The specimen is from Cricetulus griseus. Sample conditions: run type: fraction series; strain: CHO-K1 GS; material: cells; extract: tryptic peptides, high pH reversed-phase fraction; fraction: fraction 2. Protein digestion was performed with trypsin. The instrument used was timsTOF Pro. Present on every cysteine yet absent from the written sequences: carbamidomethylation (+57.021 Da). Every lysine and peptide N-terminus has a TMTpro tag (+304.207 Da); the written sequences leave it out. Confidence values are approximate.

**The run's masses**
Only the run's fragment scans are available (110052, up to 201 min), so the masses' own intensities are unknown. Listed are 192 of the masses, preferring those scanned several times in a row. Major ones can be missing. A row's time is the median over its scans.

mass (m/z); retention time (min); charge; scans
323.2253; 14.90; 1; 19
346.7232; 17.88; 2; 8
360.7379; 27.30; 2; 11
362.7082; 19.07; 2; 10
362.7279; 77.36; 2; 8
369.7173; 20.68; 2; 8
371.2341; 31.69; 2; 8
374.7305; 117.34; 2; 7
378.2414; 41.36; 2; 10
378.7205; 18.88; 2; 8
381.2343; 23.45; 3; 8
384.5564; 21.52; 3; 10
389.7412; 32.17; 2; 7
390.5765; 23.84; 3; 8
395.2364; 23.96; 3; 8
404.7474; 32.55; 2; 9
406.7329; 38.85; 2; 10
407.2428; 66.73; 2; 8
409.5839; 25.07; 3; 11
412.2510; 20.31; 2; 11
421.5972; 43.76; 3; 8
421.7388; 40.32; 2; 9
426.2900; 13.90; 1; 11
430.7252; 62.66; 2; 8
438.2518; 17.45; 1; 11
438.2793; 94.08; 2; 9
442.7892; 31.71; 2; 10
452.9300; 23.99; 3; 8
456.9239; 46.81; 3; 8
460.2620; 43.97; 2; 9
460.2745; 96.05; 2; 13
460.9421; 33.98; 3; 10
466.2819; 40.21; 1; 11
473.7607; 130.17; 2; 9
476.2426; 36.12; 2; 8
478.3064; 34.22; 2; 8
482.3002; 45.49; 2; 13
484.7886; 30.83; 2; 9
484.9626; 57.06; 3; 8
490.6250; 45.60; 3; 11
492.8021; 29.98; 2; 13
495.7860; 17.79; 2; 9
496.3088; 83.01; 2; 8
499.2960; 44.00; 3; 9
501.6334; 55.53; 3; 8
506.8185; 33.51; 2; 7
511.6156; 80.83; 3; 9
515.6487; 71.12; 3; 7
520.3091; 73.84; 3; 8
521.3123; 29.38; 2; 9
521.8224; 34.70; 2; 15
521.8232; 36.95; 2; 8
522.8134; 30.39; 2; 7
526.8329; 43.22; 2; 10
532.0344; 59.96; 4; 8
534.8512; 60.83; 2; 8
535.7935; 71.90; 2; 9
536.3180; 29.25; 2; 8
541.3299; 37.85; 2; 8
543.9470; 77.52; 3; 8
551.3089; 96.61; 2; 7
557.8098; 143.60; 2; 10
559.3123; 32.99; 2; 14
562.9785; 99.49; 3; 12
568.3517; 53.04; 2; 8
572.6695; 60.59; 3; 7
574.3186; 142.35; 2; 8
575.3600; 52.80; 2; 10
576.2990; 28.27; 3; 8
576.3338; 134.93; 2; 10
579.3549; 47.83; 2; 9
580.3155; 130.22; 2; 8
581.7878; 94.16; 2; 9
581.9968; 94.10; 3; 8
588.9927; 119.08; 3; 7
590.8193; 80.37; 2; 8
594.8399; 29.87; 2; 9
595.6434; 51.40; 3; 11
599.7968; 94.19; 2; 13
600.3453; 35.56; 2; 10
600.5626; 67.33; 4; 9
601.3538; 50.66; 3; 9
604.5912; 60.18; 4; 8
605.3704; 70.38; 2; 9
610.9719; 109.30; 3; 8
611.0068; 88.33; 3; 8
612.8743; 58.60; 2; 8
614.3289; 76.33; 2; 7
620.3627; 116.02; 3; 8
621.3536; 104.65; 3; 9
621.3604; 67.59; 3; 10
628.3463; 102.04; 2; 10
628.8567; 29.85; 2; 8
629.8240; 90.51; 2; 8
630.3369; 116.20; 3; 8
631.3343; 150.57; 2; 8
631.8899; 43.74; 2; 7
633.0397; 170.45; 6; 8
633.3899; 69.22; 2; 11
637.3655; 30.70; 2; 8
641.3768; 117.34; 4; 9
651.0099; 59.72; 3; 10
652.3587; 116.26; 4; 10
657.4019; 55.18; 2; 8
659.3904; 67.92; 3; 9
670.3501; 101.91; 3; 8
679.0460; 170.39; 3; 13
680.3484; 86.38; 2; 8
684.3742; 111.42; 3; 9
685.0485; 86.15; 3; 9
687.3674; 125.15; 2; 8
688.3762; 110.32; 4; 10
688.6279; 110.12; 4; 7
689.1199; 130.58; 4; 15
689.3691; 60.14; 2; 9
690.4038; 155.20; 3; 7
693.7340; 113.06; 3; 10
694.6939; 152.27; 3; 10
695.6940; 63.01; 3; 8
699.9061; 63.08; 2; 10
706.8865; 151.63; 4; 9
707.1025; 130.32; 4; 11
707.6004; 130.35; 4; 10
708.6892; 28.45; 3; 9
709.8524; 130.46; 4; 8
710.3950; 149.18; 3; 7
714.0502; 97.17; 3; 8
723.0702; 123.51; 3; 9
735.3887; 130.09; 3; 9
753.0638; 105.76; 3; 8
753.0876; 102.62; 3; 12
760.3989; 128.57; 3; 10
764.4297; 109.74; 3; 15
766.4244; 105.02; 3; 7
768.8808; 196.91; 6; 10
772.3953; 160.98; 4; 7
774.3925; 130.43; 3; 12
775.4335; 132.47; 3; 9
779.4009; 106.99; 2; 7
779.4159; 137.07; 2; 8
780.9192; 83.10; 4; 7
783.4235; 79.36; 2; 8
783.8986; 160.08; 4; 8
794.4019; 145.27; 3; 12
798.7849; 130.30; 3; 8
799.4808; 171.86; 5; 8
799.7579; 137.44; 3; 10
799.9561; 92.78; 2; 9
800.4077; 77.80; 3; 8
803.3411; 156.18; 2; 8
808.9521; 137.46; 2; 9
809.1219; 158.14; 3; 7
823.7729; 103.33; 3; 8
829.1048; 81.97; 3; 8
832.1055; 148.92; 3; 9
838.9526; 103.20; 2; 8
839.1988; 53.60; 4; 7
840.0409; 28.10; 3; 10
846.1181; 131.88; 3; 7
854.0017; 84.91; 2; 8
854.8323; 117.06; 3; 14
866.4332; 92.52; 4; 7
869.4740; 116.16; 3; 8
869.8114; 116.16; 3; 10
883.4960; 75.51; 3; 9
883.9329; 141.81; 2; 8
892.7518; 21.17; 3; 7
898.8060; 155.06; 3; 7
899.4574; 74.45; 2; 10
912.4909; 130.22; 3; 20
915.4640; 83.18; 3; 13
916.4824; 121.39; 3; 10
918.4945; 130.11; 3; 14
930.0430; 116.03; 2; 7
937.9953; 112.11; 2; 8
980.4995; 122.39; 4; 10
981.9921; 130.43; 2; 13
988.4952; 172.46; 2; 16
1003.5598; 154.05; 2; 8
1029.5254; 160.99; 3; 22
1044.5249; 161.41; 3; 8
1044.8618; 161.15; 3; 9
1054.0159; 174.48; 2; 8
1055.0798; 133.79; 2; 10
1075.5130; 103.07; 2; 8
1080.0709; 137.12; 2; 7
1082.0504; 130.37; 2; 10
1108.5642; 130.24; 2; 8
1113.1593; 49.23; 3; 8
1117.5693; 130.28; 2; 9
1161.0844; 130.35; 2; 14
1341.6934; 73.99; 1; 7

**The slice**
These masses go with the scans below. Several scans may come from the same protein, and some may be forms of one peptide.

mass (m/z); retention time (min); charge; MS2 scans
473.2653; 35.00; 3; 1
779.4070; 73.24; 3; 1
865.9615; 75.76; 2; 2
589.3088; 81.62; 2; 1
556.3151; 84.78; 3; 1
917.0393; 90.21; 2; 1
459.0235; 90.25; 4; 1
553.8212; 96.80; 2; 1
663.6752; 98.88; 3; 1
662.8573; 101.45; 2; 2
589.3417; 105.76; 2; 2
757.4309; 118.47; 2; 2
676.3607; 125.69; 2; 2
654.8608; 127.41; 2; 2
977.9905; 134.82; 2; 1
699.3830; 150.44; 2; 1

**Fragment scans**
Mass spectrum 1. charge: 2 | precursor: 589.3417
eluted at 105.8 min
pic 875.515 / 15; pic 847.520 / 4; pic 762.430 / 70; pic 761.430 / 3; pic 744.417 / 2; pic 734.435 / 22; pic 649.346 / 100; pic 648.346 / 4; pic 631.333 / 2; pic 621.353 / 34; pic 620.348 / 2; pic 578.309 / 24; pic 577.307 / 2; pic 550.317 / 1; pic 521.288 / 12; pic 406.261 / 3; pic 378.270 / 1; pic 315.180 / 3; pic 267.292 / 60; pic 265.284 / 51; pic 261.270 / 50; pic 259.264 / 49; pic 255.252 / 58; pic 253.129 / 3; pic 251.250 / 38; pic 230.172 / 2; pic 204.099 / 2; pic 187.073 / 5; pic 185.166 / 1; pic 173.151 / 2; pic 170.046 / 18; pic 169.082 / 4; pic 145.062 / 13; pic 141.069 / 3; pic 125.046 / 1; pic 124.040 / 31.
Potential peptides:
* TDGALLVNA (99%)
Ion assignments: 204.10 (y_2 +NA), 406.26 (b_1 +T), 521.29 (b_2 +D), 578.31 (b_3 +G), 649.35 (b_4 +A), 762.43 (b_5 +L), 875.52 (b_6 +L), 187.07 (y_2-NH3), 631.33 (b_4-H2O), 744.42 (b_5-H2O), 378.27 (a_1), 550.32 (a_3), 621.35 (a_4), 734.44 (a_5), 847.52 (a_6)

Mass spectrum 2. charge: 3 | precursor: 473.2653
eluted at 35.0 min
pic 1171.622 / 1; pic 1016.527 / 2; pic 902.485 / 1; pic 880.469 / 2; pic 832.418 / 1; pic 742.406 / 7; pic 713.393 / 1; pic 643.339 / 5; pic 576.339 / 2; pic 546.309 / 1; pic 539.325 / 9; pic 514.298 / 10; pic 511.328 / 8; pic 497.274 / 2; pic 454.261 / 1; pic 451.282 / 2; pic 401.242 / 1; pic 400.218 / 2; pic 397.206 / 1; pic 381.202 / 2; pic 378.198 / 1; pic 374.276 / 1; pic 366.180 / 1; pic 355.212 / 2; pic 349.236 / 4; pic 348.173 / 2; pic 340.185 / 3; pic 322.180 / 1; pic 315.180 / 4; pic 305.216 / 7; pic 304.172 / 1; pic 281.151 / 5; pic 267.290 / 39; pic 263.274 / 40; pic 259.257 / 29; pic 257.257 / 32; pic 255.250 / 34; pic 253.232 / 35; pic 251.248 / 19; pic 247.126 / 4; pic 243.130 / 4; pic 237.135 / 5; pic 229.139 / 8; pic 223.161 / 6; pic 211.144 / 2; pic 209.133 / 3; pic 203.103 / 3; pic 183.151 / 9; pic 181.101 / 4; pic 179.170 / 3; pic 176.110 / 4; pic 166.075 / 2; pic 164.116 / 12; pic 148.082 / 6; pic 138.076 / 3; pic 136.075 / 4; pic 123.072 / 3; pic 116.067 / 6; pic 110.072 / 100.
Potential peptides:
* PHHVEPLER (70%)
Ion assignments: 514.30 (y_4), 643.34 (y_5 +E), 742.41 (y_6 +V), 1016.53 (y_8 +HH), 539.33 (b_2 +PH), 400.22 (y_3-NH3), 497.27 (y_4-NH3), 374.28 (a_1), 511.33 (a_2), 340.19 (int EPL), 110.07 (imm(H)), 305.22 (cleaved tag)

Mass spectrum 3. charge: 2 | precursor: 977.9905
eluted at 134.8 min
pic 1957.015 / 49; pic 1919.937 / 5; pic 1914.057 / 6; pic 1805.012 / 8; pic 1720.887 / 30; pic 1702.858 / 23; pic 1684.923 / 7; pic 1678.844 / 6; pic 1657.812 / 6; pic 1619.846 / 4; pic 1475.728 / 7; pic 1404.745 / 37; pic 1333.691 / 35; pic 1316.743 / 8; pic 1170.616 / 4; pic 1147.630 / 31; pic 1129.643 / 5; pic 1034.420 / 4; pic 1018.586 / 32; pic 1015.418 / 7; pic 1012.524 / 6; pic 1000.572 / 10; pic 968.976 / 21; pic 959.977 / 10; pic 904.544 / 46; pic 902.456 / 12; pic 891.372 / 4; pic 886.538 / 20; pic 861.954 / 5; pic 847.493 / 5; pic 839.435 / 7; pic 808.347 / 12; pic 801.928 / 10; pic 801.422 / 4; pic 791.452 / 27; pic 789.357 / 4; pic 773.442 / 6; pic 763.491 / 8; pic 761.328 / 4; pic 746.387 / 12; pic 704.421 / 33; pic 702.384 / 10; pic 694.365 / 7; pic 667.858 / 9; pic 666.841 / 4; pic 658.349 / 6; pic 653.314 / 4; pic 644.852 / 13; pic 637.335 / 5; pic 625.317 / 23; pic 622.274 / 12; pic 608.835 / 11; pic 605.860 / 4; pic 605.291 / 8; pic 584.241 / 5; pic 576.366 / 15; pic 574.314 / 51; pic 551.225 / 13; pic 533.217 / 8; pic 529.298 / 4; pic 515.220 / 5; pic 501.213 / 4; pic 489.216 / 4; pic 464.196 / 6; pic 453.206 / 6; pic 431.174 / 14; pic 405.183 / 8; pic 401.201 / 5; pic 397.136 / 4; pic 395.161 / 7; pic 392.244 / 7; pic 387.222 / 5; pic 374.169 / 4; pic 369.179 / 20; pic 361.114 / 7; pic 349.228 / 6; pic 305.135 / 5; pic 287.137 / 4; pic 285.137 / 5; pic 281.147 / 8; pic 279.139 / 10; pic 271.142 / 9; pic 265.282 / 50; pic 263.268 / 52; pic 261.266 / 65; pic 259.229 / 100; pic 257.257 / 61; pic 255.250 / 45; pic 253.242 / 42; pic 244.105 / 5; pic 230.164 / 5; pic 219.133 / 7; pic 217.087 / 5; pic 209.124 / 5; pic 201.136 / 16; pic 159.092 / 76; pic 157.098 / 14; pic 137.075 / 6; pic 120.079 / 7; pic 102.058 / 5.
Potential peptides:
* SALQSINEWASQTTD (99%)
Ion assignments: 464.20 (y_4), 551.23 (y_5 +S), 622.27 (y_6 +A), 808.35 (y_7 +W), 392.24 (b_1 +S), 576.37 (b_3 +AL), 704.42 (b_4 +Q), 791.45 (b_5 +S), 904.54 (b_6 +I), 1018.59 (b_7 +N), 1147.63 (b_8 +E), 1333.69 (b_9 +W), 1404.75 (b_10 +A), 1619.85 (b_12 +SQ), 1720.89 (b_13 +T), 533.22 (y_5-H2O), 1034.42 (y_9-NH3), 773.44 (b_5-H2O), 886.54 (b_6-H2O), 1000.57 (b_7-H2O), 1702.86 (b_13-H2O), 968.98 (p-H2O(2+)), 287.14 (int ASQ), 501.21 (int NEWA), 159.09 (imm(W))

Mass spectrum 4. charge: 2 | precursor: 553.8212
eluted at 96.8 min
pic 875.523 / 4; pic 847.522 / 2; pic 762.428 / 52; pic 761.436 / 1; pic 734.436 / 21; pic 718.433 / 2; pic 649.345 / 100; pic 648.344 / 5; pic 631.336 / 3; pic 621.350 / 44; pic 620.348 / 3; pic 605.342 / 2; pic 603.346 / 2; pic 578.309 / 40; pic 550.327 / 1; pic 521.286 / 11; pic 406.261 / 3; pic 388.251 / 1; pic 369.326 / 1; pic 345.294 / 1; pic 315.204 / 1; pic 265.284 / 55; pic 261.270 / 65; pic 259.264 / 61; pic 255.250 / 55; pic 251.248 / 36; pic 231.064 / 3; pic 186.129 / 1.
Compared with scan 1, this peptide measures about 71.04 Da lighter. Shared peaks include that scan's b_1, b_2, b_3, b_4 and b_5.
Potential peptides:
* TDGALLVN (99%)
Ion assignments: 406.26 (b_1 +T), 521.29 (b_2 +D), 578.31 (b_3 +G), 649.35 (b_4 +A), 762.43 (b_5 +L), 631.34 (b_4-H2O), 621.35 (a_4), 734.44 (a_5)

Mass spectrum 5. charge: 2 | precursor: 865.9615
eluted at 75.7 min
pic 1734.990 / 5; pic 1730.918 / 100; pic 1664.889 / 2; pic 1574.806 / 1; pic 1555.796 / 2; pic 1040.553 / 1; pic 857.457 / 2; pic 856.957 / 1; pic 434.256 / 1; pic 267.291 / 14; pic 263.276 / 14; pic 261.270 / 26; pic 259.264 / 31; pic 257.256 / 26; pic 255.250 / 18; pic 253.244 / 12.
Potential peptides:
* EWASQTTDGK (60%)
Ion assignments: 1040.55 (y_7), 434.26 (b_1 +E), 856.96 (p-H2O(2+)), 857.46 (p-NH3(2+)), 1730.92 (p)

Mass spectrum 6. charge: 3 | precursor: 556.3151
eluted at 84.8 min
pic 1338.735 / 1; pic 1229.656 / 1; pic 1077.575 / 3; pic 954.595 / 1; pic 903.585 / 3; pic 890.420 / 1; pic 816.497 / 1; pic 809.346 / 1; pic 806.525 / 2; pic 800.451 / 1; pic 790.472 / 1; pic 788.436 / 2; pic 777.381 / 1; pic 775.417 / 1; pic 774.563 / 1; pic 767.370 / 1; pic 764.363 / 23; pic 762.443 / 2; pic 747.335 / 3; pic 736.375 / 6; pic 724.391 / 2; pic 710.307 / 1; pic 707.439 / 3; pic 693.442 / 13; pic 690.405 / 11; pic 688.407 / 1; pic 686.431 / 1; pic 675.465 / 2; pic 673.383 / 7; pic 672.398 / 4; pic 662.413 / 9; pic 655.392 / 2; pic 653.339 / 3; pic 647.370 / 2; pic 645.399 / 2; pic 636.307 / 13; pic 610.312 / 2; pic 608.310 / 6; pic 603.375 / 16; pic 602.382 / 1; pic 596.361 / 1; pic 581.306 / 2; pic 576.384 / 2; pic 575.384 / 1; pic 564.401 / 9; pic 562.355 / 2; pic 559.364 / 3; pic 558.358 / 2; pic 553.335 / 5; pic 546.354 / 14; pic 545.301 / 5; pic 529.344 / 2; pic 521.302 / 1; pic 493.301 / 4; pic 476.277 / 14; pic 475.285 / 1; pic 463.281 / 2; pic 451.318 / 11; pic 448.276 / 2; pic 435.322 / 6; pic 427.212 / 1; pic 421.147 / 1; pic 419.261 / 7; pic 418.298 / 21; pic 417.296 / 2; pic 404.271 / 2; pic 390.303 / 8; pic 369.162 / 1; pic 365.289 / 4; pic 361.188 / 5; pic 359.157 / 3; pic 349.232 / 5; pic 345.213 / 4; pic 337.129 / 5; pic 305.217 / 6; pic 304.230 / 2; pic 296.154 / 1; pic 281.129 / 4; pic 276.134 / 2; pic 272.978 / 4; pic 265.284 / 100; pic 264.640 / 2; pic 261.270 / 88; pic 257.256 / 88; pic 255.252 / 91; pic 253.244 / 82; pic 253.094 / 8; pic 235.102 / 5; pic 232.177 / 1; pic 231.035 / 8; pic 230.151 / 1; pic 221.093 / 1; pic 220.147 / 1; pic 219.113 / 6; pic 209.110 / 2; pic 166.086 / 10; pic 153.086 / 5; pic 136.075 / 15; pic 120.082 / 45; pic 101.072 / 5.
Potential peptides:
* LQGSPGEGWK (40%)
Ion assignments: 451.32 (y_1 +K), 418.30 (b_1 +L), 546.35 (b_2 +Q), 603.38 (b_3 +G), 690.41 (b_4 +S), 672.40 (b_4-H2O), 673.38 (b_4-NH3), 390.30 (a_1), 575.38 (a_3), 662.41 (a_4)

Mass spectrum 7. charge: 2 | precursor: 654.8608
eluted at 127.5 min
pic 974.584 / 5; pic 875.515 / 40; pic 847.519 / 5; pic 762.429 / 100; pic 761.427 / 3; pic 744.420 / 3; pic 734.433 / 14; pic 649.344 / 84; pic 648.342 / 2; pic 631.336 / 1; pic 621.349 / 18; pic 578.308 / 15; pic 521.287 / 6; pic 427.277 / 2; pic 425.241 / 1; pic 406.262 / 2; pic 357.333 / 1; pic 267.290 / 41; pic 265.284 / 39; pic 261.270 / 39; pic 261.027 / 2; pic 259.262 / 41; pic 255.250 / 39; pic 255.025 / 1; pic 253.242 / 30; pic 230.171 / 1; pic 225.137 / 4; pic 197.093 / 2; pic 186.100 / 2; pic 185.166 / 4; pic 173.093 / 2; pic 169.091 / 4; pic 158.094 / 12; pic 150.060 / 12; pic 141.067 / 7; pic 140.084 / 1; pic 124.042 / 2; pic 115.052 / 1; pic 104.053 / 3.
Relative to scan 1, this peptide measures about 131.04 Da heavier. The peaks in common include that scan's b_1, b_2, b_3, b_4, b_5 and b_6.
Potential peptides:
* TDGALLVNAM (99%)
Ion assignments: 150.06 (y_1 +M), 406.26 (b_1 +T), 521.29 (b_2 +D), 578.31 (b_3 +G), 649.34 (b_4 +A), 762.43 (b_5 +L), 875.52 (b_6 +L), 974.58 (b_7 +V), 631.34 (b_4-H2O), 744.42 (b_5-H2O), 621.35 (a_4), 734.43 (a_5), 847.52 (a_6), 104.05 (imm(M))

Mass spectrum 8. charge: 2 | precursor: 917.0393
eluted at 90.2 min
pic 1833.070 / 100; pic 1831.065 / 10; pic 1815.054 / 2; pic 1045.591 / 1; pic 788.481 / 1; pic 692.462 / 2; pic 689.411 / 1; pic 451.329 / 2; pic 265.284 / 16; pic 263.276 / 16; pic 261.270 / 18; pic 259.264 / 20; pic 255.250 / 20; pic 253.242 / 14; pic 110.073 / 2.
Potential peptides:
* GVVEVTHDLQK (90%)
Ion assignments: 692.46 (y_3 +LQK), 1045.59 (y_6 +THD), 689.41 (b_4), 788.48 (b_5 +V), 1833.07 (p), 110.07 (imm(H))

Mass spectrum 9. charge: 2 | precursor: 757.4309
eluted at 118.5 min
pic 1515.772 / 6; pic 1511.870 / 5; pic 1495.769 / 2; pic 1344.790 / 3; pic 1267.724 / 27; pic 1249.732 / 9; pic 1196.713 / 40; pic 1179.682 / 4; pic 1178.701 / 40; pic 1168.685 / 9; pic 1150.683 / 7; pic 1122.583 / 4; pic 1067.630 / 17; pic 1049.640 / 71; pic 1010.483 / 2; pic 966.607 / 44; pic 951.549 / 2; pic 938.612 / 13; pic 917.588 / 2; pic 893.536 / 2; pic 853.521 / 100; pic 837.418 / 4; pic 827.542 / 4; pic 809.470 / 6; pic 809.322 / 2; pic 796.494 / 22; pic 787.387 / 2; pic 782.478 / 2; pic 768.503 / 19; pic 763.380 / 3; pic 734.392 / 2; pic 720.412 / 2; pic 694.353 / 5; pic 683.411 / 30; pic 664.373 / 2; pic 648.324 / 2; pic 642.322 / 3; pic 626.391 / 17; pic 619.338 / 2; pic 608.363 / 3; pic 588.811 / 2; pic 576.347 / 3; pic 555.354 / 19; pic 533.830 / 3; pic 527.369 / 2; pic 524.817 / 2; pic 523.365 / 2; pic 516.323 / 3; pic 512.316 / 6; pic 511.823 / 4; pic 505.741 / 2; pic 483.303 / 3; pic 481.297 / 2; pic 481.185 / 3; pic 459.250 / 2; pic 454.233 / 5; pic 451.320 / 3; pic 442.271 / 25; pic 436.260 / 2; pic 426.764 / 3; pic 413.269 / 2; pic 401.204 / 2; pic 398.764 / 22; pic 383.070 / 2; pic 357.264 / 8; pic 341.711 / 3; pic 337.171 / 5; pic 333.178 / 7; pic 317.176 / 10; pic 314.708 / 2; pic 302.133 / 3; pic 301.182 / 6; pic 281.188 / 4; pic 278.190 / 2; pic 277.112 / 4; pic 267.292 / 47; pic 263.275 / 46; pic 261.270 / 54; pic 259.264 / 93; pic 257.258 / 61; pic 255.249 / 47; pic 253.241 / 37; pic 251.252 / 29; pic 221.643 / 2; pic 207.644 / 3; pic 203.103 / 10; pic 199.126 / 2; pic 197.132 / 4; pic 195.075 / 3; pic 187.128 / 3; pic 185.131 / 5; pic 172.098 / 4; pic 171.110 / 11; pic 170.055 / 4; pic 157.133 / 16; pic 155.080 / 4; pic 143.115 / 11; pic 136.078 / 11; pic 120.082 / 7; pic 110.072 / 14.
Potential peptides:
* HLAGLGLTEAID (99%)
Ion assignments: 442.27 (b_1 +H), 555.35 (b_2 +L), 626.39 (b_3 +A), 683.41 (b_4 +G), 796.49 (b_5 +L), 853.52 (b_6 +G), 966.61 (b_7 +L), 1267.72 (b_10 +TEA), 1049.64 (b_8-H2O), 768.50 (a_5), 938.61 (a_7), 302.13 (int TEA), 401.20 (int GLTE), 110.07 (imm(H))

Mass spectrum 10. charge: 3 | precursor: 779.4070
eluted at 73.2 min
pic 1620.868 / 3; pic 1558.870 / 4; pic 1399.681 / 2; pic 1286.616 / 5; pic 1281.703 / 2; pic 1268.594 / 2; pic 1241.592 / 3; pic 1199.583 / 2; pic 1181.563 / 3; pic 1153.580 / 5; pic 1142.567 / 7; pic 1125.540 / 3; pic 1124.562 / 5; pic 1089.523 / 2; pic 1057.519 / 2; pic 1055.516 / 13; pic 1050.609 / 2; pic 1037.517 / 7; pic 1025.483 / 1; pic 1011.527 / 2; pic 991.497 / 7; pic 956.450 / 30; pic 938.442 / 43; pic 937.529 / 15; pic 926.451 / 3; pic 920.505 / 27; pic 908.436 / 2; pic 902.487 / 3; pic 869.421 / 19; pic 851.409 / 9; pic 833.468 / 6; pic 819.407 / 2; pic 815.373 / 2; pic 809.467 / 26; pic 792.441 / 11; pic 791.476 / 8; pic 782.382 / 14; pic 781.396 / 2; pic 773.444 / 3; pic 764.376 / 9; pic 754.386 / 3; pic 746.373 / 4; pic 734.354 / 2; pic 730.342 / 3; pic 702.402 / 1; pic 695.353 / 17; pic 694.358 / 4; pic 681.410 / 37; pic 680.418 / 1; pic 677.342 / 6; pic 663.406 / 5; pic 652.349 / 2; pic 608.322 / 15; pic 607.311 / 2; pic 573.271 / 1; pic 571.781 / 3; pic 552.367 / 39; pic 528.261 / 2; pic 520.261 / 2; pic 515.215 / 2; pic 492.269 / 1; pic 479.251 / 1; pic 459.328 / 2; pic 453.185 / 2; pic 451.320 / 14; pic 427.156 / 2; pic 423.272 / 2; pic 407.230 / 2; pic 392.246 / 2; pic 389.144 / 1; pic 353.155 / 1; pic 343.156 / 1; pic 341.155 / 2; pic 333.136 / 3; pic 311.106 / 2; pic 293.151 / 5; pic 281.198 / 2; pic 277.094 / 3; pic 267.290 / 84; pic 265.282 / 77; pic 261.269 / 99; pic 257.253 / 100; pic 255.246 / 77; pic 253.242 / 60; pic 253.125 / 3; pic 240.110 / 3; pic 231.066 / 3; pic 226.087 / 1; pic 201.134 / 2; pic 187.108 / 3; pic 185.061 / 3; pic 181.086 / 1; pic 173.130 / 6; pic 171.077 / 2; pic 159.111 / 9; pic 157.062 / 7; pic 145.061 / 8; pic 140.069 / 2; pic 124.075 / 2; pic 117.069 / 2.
Potential peptides:
* STDSSSSVSGSLQQETK (99%)
Ion assignments: 451.32 (y_1 +K), 552.37 (y_2 +T), 681.41 (y_3 +E), 809.47 (y_4 +Q), 937.53 (y_5 +Q), 1050.61 (y_6 +L), 1281.70 (y_9 +SGS), 392.25 (b_1 +S), 608.32 (b_3 +TD), 695.35 (b_4 +S), 782.38 (b_5 +S), 869.42 (b_6 +S), 956.45 (b_7 +S), 1055.52 (b_8 +V), 1199.58 (b_10 +SG), 1286.62 (b_11 +S), 1399.68 (b_12 +L), 663.41 (y_3-H2O), 792.44 (y_4-NH3), 920.51 (y_5-NH3), 677.34 (b_4-H2O), 764.38 (b_5-H2O), 851.41 (b_6-H2O), 938.44 (b_7-H2O), 1037.52 (b_8-H2O), 1181.56 (b_10-H2O), 1268.59 (b_11-H2O), 754.39 (a_5)

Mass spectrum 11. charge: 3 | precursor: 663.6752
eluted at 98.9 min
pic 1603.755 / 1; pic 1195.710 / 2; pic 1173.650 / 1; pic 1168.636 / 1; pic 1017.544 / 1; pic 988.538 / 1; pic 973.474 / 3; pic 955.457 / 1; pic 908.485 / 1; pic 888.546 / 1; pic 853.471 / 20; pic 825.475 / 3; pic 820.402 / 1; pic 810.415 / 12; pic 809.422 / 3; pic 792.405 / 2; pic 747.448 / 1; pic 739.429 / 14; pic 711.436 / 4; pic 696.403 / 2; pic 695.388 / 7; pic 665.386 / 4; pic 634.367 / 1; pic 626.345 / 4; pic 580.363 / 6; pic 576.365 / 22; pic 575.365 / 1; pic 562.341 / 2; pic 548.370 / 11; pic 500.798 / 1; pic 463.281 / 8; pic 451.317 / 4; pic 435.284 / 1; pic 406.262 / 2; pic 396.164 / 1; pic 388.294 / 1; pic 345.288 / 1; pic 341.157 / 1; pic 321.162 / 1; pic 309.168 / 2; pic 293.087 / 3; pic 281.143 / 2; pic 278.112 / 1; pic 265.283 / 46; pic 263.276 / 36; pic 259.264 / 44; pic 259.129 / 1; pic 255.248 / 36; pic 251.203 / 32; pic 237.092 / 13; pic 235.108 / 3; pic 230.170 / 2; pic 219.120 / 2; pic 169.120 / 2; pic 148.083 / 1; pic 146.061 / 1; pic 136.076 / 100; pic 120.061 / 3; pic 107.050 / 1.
Potential peptides:
* TGLYNYYDDEK (99%)
Ion assignments: 451.32 (y_1 +K), 580.36 (y_2 +E), 695.39 (y_3 +D), 810.42 (y_4 +D), 973.47 (y_5 +Y), 406.26 (b_1 +T), 463.28 (b_2 +G), 576.37 (b_3 +L), 739.43 (b_4 +Y), 853.47 (b_5 +N), 792.41 (y_4-H2O), 955.46 (y_5-H2O), 435.28 (a_2), 548.37 (a_3), 711.44 (a_4), 825.48 (a_5), 278.11 (int YN), 136.08 (imm(Y))

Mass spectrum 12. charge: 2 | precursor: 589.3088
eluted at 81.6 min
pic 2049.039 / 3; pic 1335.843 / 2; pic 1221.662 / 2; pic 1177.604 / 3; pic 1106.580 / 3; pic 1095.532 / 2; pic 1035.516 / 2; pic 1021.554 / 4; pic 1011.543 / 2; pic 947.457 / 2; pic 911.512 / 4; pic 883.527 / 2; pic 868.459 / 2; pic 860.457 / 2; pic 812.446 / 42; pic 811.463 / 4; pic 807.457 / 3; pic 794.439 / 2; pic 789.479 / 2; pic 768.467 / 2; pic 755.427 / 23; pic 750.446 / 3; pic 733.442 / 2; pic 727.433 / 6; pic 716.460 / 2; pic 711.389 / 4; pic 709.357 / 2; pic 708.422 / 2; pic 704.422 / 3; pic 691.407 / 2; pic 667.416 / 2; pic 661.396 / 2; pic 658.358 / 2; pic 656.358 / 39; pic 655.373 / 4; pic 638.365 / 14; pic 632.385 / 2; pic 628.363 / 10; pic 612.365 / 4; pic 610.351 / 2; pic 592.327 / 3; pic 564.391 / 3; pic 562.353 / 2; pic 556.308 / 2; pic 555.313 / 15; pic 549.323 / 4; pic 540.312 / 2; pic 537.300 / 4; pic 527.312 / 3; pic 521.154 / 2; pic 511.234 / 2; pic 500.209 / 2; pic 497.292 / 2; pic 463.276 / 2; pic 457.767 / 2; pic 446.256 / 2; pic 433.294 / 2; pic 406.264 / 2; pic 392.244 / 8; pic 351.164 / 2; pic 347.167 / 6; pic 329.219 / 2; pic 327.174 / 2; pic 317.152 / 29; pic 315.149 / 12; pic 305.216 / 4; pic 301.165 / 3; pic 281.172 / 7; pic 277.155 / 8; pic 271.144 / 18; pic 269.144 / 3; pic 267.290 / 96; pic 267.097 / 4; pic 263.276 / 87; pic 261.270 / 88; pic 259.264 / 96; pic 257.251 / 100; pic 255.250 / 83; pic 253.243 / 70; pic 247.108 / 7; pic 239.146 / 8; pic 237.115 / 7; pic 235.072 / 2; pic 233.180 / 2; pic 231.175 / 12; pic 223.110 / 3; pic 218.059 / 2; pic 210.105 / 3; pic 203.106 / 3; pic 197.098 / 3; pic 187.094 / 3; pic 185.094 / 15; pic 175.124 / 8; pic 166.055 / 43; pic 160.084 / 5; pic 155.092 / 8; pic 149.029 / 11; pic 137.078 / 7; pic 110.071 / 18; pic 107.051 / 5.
Potential peptides:
* SYTVGVTM(+15.99) (99%)
Ion assignments: 166.06 (y_1 +M(+15.99)), 267.10 (y_2 +T), 392.24 (b_1 +S), 555.31 (b_2 +Y), 656.36 (b_3 +T), 755.43 (b_4 +V), 812.45 (b_5 +G), 911.51 (b_6 +V), 537.30 (b_2-H2O), 794.44 (b_5-H2O), 527.31 (a_2), 628.36 (a_3), 727.43 (a_4), 1177.60 (p), 305.22 (cleaved tag)

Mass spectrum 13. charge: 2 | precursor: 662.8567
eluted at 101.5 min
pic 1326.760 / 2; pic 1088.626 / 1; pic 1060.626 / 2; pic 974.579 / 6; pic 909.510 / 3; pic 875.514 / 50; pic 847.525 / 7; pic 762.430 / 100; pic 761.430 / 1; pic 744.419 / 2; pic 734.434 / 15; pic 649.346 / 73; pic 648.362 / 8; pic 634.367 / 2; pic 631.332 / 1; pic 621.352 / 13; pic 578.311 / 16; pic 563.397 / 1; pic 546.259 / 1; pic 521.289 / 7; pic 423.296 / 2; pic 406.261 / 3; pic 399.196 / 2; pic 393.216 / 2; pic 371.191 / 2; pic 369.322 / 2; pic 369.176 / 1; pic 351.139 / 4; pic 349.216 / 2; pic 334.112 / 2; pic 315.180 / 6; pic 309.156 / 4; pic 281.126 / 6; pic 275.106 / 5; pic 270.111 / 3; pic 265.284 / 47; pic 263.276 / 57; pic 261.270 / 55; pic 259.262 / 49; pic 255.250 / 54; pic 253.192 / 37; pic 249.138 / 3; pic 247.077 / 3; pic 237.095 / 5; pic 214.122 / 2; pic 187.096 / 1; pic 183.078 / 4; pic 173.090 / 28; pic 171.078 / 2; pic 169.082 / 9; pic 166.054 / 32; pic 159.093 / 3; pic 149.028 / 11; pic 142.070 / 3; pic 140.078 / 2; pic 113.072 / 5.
Compared with scan 7, this peptide measures about 15.99 Da heavier. The peaks in common include that scan's b_1, b_2, b_3, b_4, b_5, b_6 and b_7. Shifted by that mass: that scan's y_1 to 166.05.
Potential peptides:
* TDGALLVNAM(+15.99) (99%)
Ion assignments: 166.05 (y_1 +M(+15.99)), 406.26 (b_1 +T), 521.29 (b_2 +D), 578.31 (b_3 +G), 649.35 (b_4 +A), 762.43 (b_5 +L), 875.51 (b_6 +L), 974.58 (b_7 +V), 1088.63 (b_8 +N), 173.09 (y_2-CH4SO), 546.26 (y_5-NH3), 631.33 (b_4-H2O), 744.42 (b_5-H2O), 621.35 (a_4), 734.43 (a_5), 847.53 (a_6), 1060.63 (a_8)

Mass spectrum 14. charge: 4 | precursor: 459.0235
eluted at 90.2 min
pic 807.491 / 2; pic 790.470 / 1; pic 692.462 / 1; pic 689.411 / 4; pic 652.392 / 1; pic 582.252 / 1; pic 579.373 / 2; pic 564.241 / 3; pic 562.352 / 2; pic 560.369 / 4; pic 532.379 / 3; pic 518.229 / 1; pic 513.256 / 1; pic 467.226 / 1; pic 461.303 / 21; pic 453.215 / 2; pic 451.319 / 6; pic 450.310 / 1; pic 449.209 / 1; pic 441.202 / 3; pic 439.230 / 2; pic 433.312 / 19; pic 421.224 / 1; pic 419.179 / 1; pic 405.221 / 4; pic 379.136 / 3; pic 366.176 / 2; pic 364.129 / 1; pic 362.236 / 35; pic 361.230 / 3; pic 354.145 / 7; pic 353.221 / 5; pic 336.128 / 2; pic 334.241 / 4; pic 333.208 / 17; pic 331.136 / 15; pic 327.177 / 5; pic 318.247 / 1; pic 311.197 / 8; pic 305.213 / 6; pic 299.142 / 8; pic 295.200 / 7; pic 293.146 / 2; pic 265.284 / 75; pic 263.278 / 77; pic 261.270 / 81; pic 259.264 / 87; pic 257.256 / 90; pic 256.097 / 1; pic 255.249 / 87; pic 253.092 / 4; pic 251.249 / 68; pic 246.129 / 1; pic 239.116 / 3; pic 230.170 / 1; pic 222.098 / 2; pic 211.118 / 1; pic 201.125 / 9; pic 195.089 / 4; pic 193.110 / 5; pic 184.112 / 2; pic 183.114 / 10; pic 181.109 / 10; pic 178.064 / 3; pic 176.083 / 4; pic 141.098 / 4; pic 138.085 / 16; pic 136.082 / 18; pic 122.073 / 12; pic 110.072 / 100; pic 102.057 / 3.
Potential peptides:
* GVVEVTHDLQK (99%)
Ion assignments: 451.32 (y_1 +K), 579.37 (y_2 +Q), 692.46 (y_3 +L), 807.49 (y_4 +D), 362.24 (b_1 +G), 461.30 (b_2 +V), 560.37 (b_3 +V), 689.41 (b_4 +E), 562.35 (y_2-NH3), 790.47 (y_4-NH3), 334.24 (a_1), 433.31 (a_2), 532.38 (a_3), 366.18 (int HDL), 467.23 (int EVTH), 110.07 (imm(H)), 305.21 (cleaved tag)

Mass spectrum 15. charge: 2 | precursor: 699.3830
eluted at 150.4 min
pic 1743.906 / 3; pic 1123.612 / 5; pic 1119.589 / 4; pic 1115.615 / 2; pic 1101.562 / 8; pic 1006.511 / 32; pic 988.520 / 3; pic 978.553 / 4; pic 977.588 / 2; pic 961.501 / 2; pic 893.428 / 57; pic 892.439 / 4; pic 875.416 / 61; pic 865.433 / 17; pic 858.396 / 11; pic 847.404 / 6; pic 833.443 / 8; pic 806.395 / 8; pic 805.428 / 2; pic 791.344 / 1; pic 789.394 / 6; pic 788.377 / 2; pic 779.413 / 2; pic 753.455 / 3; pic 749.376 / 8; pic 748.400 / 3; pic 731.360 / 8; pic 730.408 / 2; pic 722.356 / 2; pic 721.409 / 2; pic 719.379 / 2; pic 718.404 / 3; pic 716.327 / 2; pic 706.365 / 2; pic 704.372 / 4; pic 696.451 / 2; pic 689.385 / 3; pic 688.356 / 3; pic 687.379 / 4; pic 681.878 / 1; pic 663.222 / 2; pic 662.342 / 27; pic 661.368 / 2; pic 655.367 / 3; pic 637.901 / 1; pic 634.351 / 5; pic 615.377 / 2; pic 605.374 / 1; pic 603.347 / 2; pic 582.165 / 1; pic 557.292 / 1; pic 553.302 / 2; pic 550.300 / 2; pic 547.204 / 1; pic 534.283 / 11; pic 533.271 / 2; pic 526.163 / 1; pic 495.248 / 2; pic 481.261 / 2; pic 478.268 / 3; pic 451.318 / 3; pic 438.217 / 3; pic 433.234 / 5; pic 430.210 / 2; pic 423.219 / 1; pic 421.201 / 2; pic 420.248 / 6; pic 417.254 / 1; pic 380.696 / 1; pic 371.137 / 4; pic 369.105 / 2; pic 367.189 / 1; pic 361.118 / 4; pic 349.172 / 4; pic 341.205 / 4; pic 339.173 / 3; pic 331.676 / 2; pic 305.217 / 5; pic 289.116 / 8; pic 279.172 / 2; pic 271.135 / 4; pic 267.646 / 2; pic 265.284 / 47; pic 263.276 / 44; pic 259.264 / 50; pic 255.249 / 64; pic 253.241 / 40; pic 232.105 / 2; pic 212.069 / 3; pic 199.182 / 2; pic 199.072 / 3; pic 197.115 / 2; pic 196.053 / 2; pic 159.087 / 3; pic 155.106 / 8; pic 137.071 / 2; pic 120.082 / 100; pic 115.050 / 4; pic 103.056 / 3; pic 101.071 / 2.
Potential peptides:
* DNQSGSLLFI (99%)
Ion assignments: 279.17 (y_2 +FI), 534.28 (b_2 +DN), 662.34 (b_3 +Q), 749.38 (b_4 +S), 806.40 (b_5 +G), 893.43 (b_6 +S), 1006.51 (b_7 +L), 1119.59 (b_8 +L), 961.50 (y_9-NH3), 731.36 (b_4-H2O), 788.38 (b_5-H2O), 875.42 (b_6-H2O), 634.35 (a_3), 865.43 (a_6), 101.07 (imm(Q)), 120.08 (imm(F))

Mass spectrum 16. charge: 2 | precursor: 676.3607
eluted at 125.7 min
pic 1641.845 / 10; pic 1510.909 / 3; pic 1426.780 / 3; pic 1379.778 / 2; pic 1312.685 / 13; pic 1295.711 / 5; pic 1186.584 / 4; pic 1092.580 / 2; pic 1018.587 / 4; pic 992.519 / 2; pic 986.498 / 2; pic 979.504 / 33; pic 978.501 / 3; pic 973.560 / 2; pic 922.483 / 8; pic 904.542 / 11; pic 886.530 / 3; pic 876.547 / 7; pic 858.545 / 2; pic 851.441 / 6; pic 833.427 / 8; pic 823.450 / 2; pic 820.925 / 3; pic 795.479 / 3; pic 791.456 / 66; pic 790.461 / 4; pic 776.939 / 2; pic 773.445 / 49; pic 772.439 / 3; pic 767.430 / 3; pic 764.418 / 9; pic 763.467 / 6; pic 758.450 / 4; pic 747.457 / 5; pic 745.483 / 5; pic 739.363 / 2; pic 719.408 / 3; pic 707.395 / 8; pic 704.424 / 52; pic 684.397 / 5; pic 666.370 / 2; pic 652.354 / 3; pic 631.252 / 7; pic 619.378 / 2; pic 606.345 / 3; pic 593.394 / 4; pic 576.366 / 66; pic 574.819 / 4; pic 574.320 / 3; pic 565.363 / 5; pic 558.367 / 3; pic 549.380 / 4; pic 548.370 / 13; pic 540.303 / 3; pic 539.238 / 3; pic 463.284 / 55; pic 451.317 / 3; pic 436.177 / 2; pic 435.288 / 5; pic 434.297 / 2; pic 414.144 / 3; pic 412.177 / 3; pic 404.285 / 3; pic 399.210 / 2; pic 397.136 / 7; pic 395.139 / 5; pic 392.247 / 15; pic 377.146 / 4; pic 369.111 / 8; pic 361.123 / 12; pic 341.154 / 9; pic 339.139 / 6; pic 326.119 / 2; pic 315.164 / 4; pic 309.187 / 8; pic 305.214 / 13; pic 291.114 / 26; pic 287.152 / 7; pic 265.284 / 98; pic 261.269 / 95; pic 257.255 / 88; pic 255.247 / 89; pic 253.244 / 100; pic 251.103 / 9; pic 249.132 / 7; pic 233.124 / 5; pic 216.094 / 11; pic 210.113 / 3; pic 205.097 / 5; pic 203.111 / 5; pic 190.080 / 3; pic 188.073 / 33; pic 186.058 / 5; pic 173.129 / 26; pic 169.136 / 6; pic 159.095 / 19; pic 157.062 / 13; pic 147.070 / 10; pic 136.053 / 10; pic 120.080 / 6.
Compared with scan 3, the neutral mass is about 603.26 Da lighter. The peaks in common include scan 3's b_1, b_3, b_4, b_5, b_6 and b_7.
Potential peptides:
* SALQSINEW (99%)
Ion assignments: 205.10 (y_1 +W), 392.25 (b_1 +S), 463.28 (b_2 +A), 576.37 (b_3 +L), 704.42 (b_4 +Q), 791.46 (b_5 +S), 904.54 (b_6 +I), 1018.59 (b_7 +N), 773.45 (b_5-H2O), 886.53 (b_6-H2O), 435.29 (a_2), 548.37 (a_3), 763.47 (a_5), 876.55 (a_6), 315.16 (int SIN), 305.21 (cleaved tag)

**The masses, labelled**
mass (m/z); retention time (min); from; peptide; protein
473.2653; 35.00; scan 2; PHHVEPLER (uncertain); Serpin H1 (A0A8C2N2D8), if the peptide is right
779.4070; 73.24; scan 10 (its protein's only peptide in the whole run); STDSSSSVSGSLQQETK; Caap1 (rests on one peptide)
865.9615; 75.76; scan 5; EWASQTTDGK (uncertain); Serpin H1 (A0A8C2N2D8), if the peptide is right
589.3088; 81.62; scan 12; SYTVGVTM(+15.99); Serpin H1 (A0A8C2N2D8)
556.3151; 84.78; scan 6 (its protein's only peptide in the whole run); LQGSPGEGWK (only a guess); Wnt3a, if the peptide is right (rests on one peptide)
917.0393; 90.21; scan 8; GVVEVTHDLQK; Serpin H1 (A0A8C2N2D8)
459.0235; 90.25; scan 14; GVVEVTHDLQK; Serpin H1 (A0A8C2N2D8)
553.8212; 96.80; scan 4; TDGALLVN; Serpin H1 (A0A8C2N2D8)
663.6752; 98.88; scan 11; TGLYNYYDDEK; Serpin H1 (A0A8C2N2D8)
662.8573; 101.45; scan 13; TDGALLVNAM(+15.99); Serpin H1 (A0A8C2N2D8)
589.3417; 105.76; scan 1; TDGALLVNA; Serpin H1 (A0A8C2N2D8)
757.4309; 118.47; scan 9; HLAGLGLTEAID; Serpin H1 (A0A8C2N2D8)
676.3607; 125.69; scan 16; SALQSINEW; Serpin H1 (A0A8C2N2D8)
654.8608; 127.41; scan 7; TDGALLVNAM; Serpin H1 (A0A8C2N2D8)
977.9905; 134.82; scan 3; SALQSINEWASQTTD; Serpin H1 (A0A8C2N2D8)
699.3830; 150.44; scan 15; DNQSGSLLFI; Serpin H1 (A0A8C2N2D8)

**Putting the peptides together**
- Scans 1, 3, 4, 7, 8, 9, 11, 12, 13, 14, 15 and 16: 10 peptides of Serpin H1 (A0A8C2N2D8). These scans cover residues 167-181, 194-203, 228-235, 239-249, 308-330 and 393-402 of its 417 residues. Scans 2 and 5 may belong here too.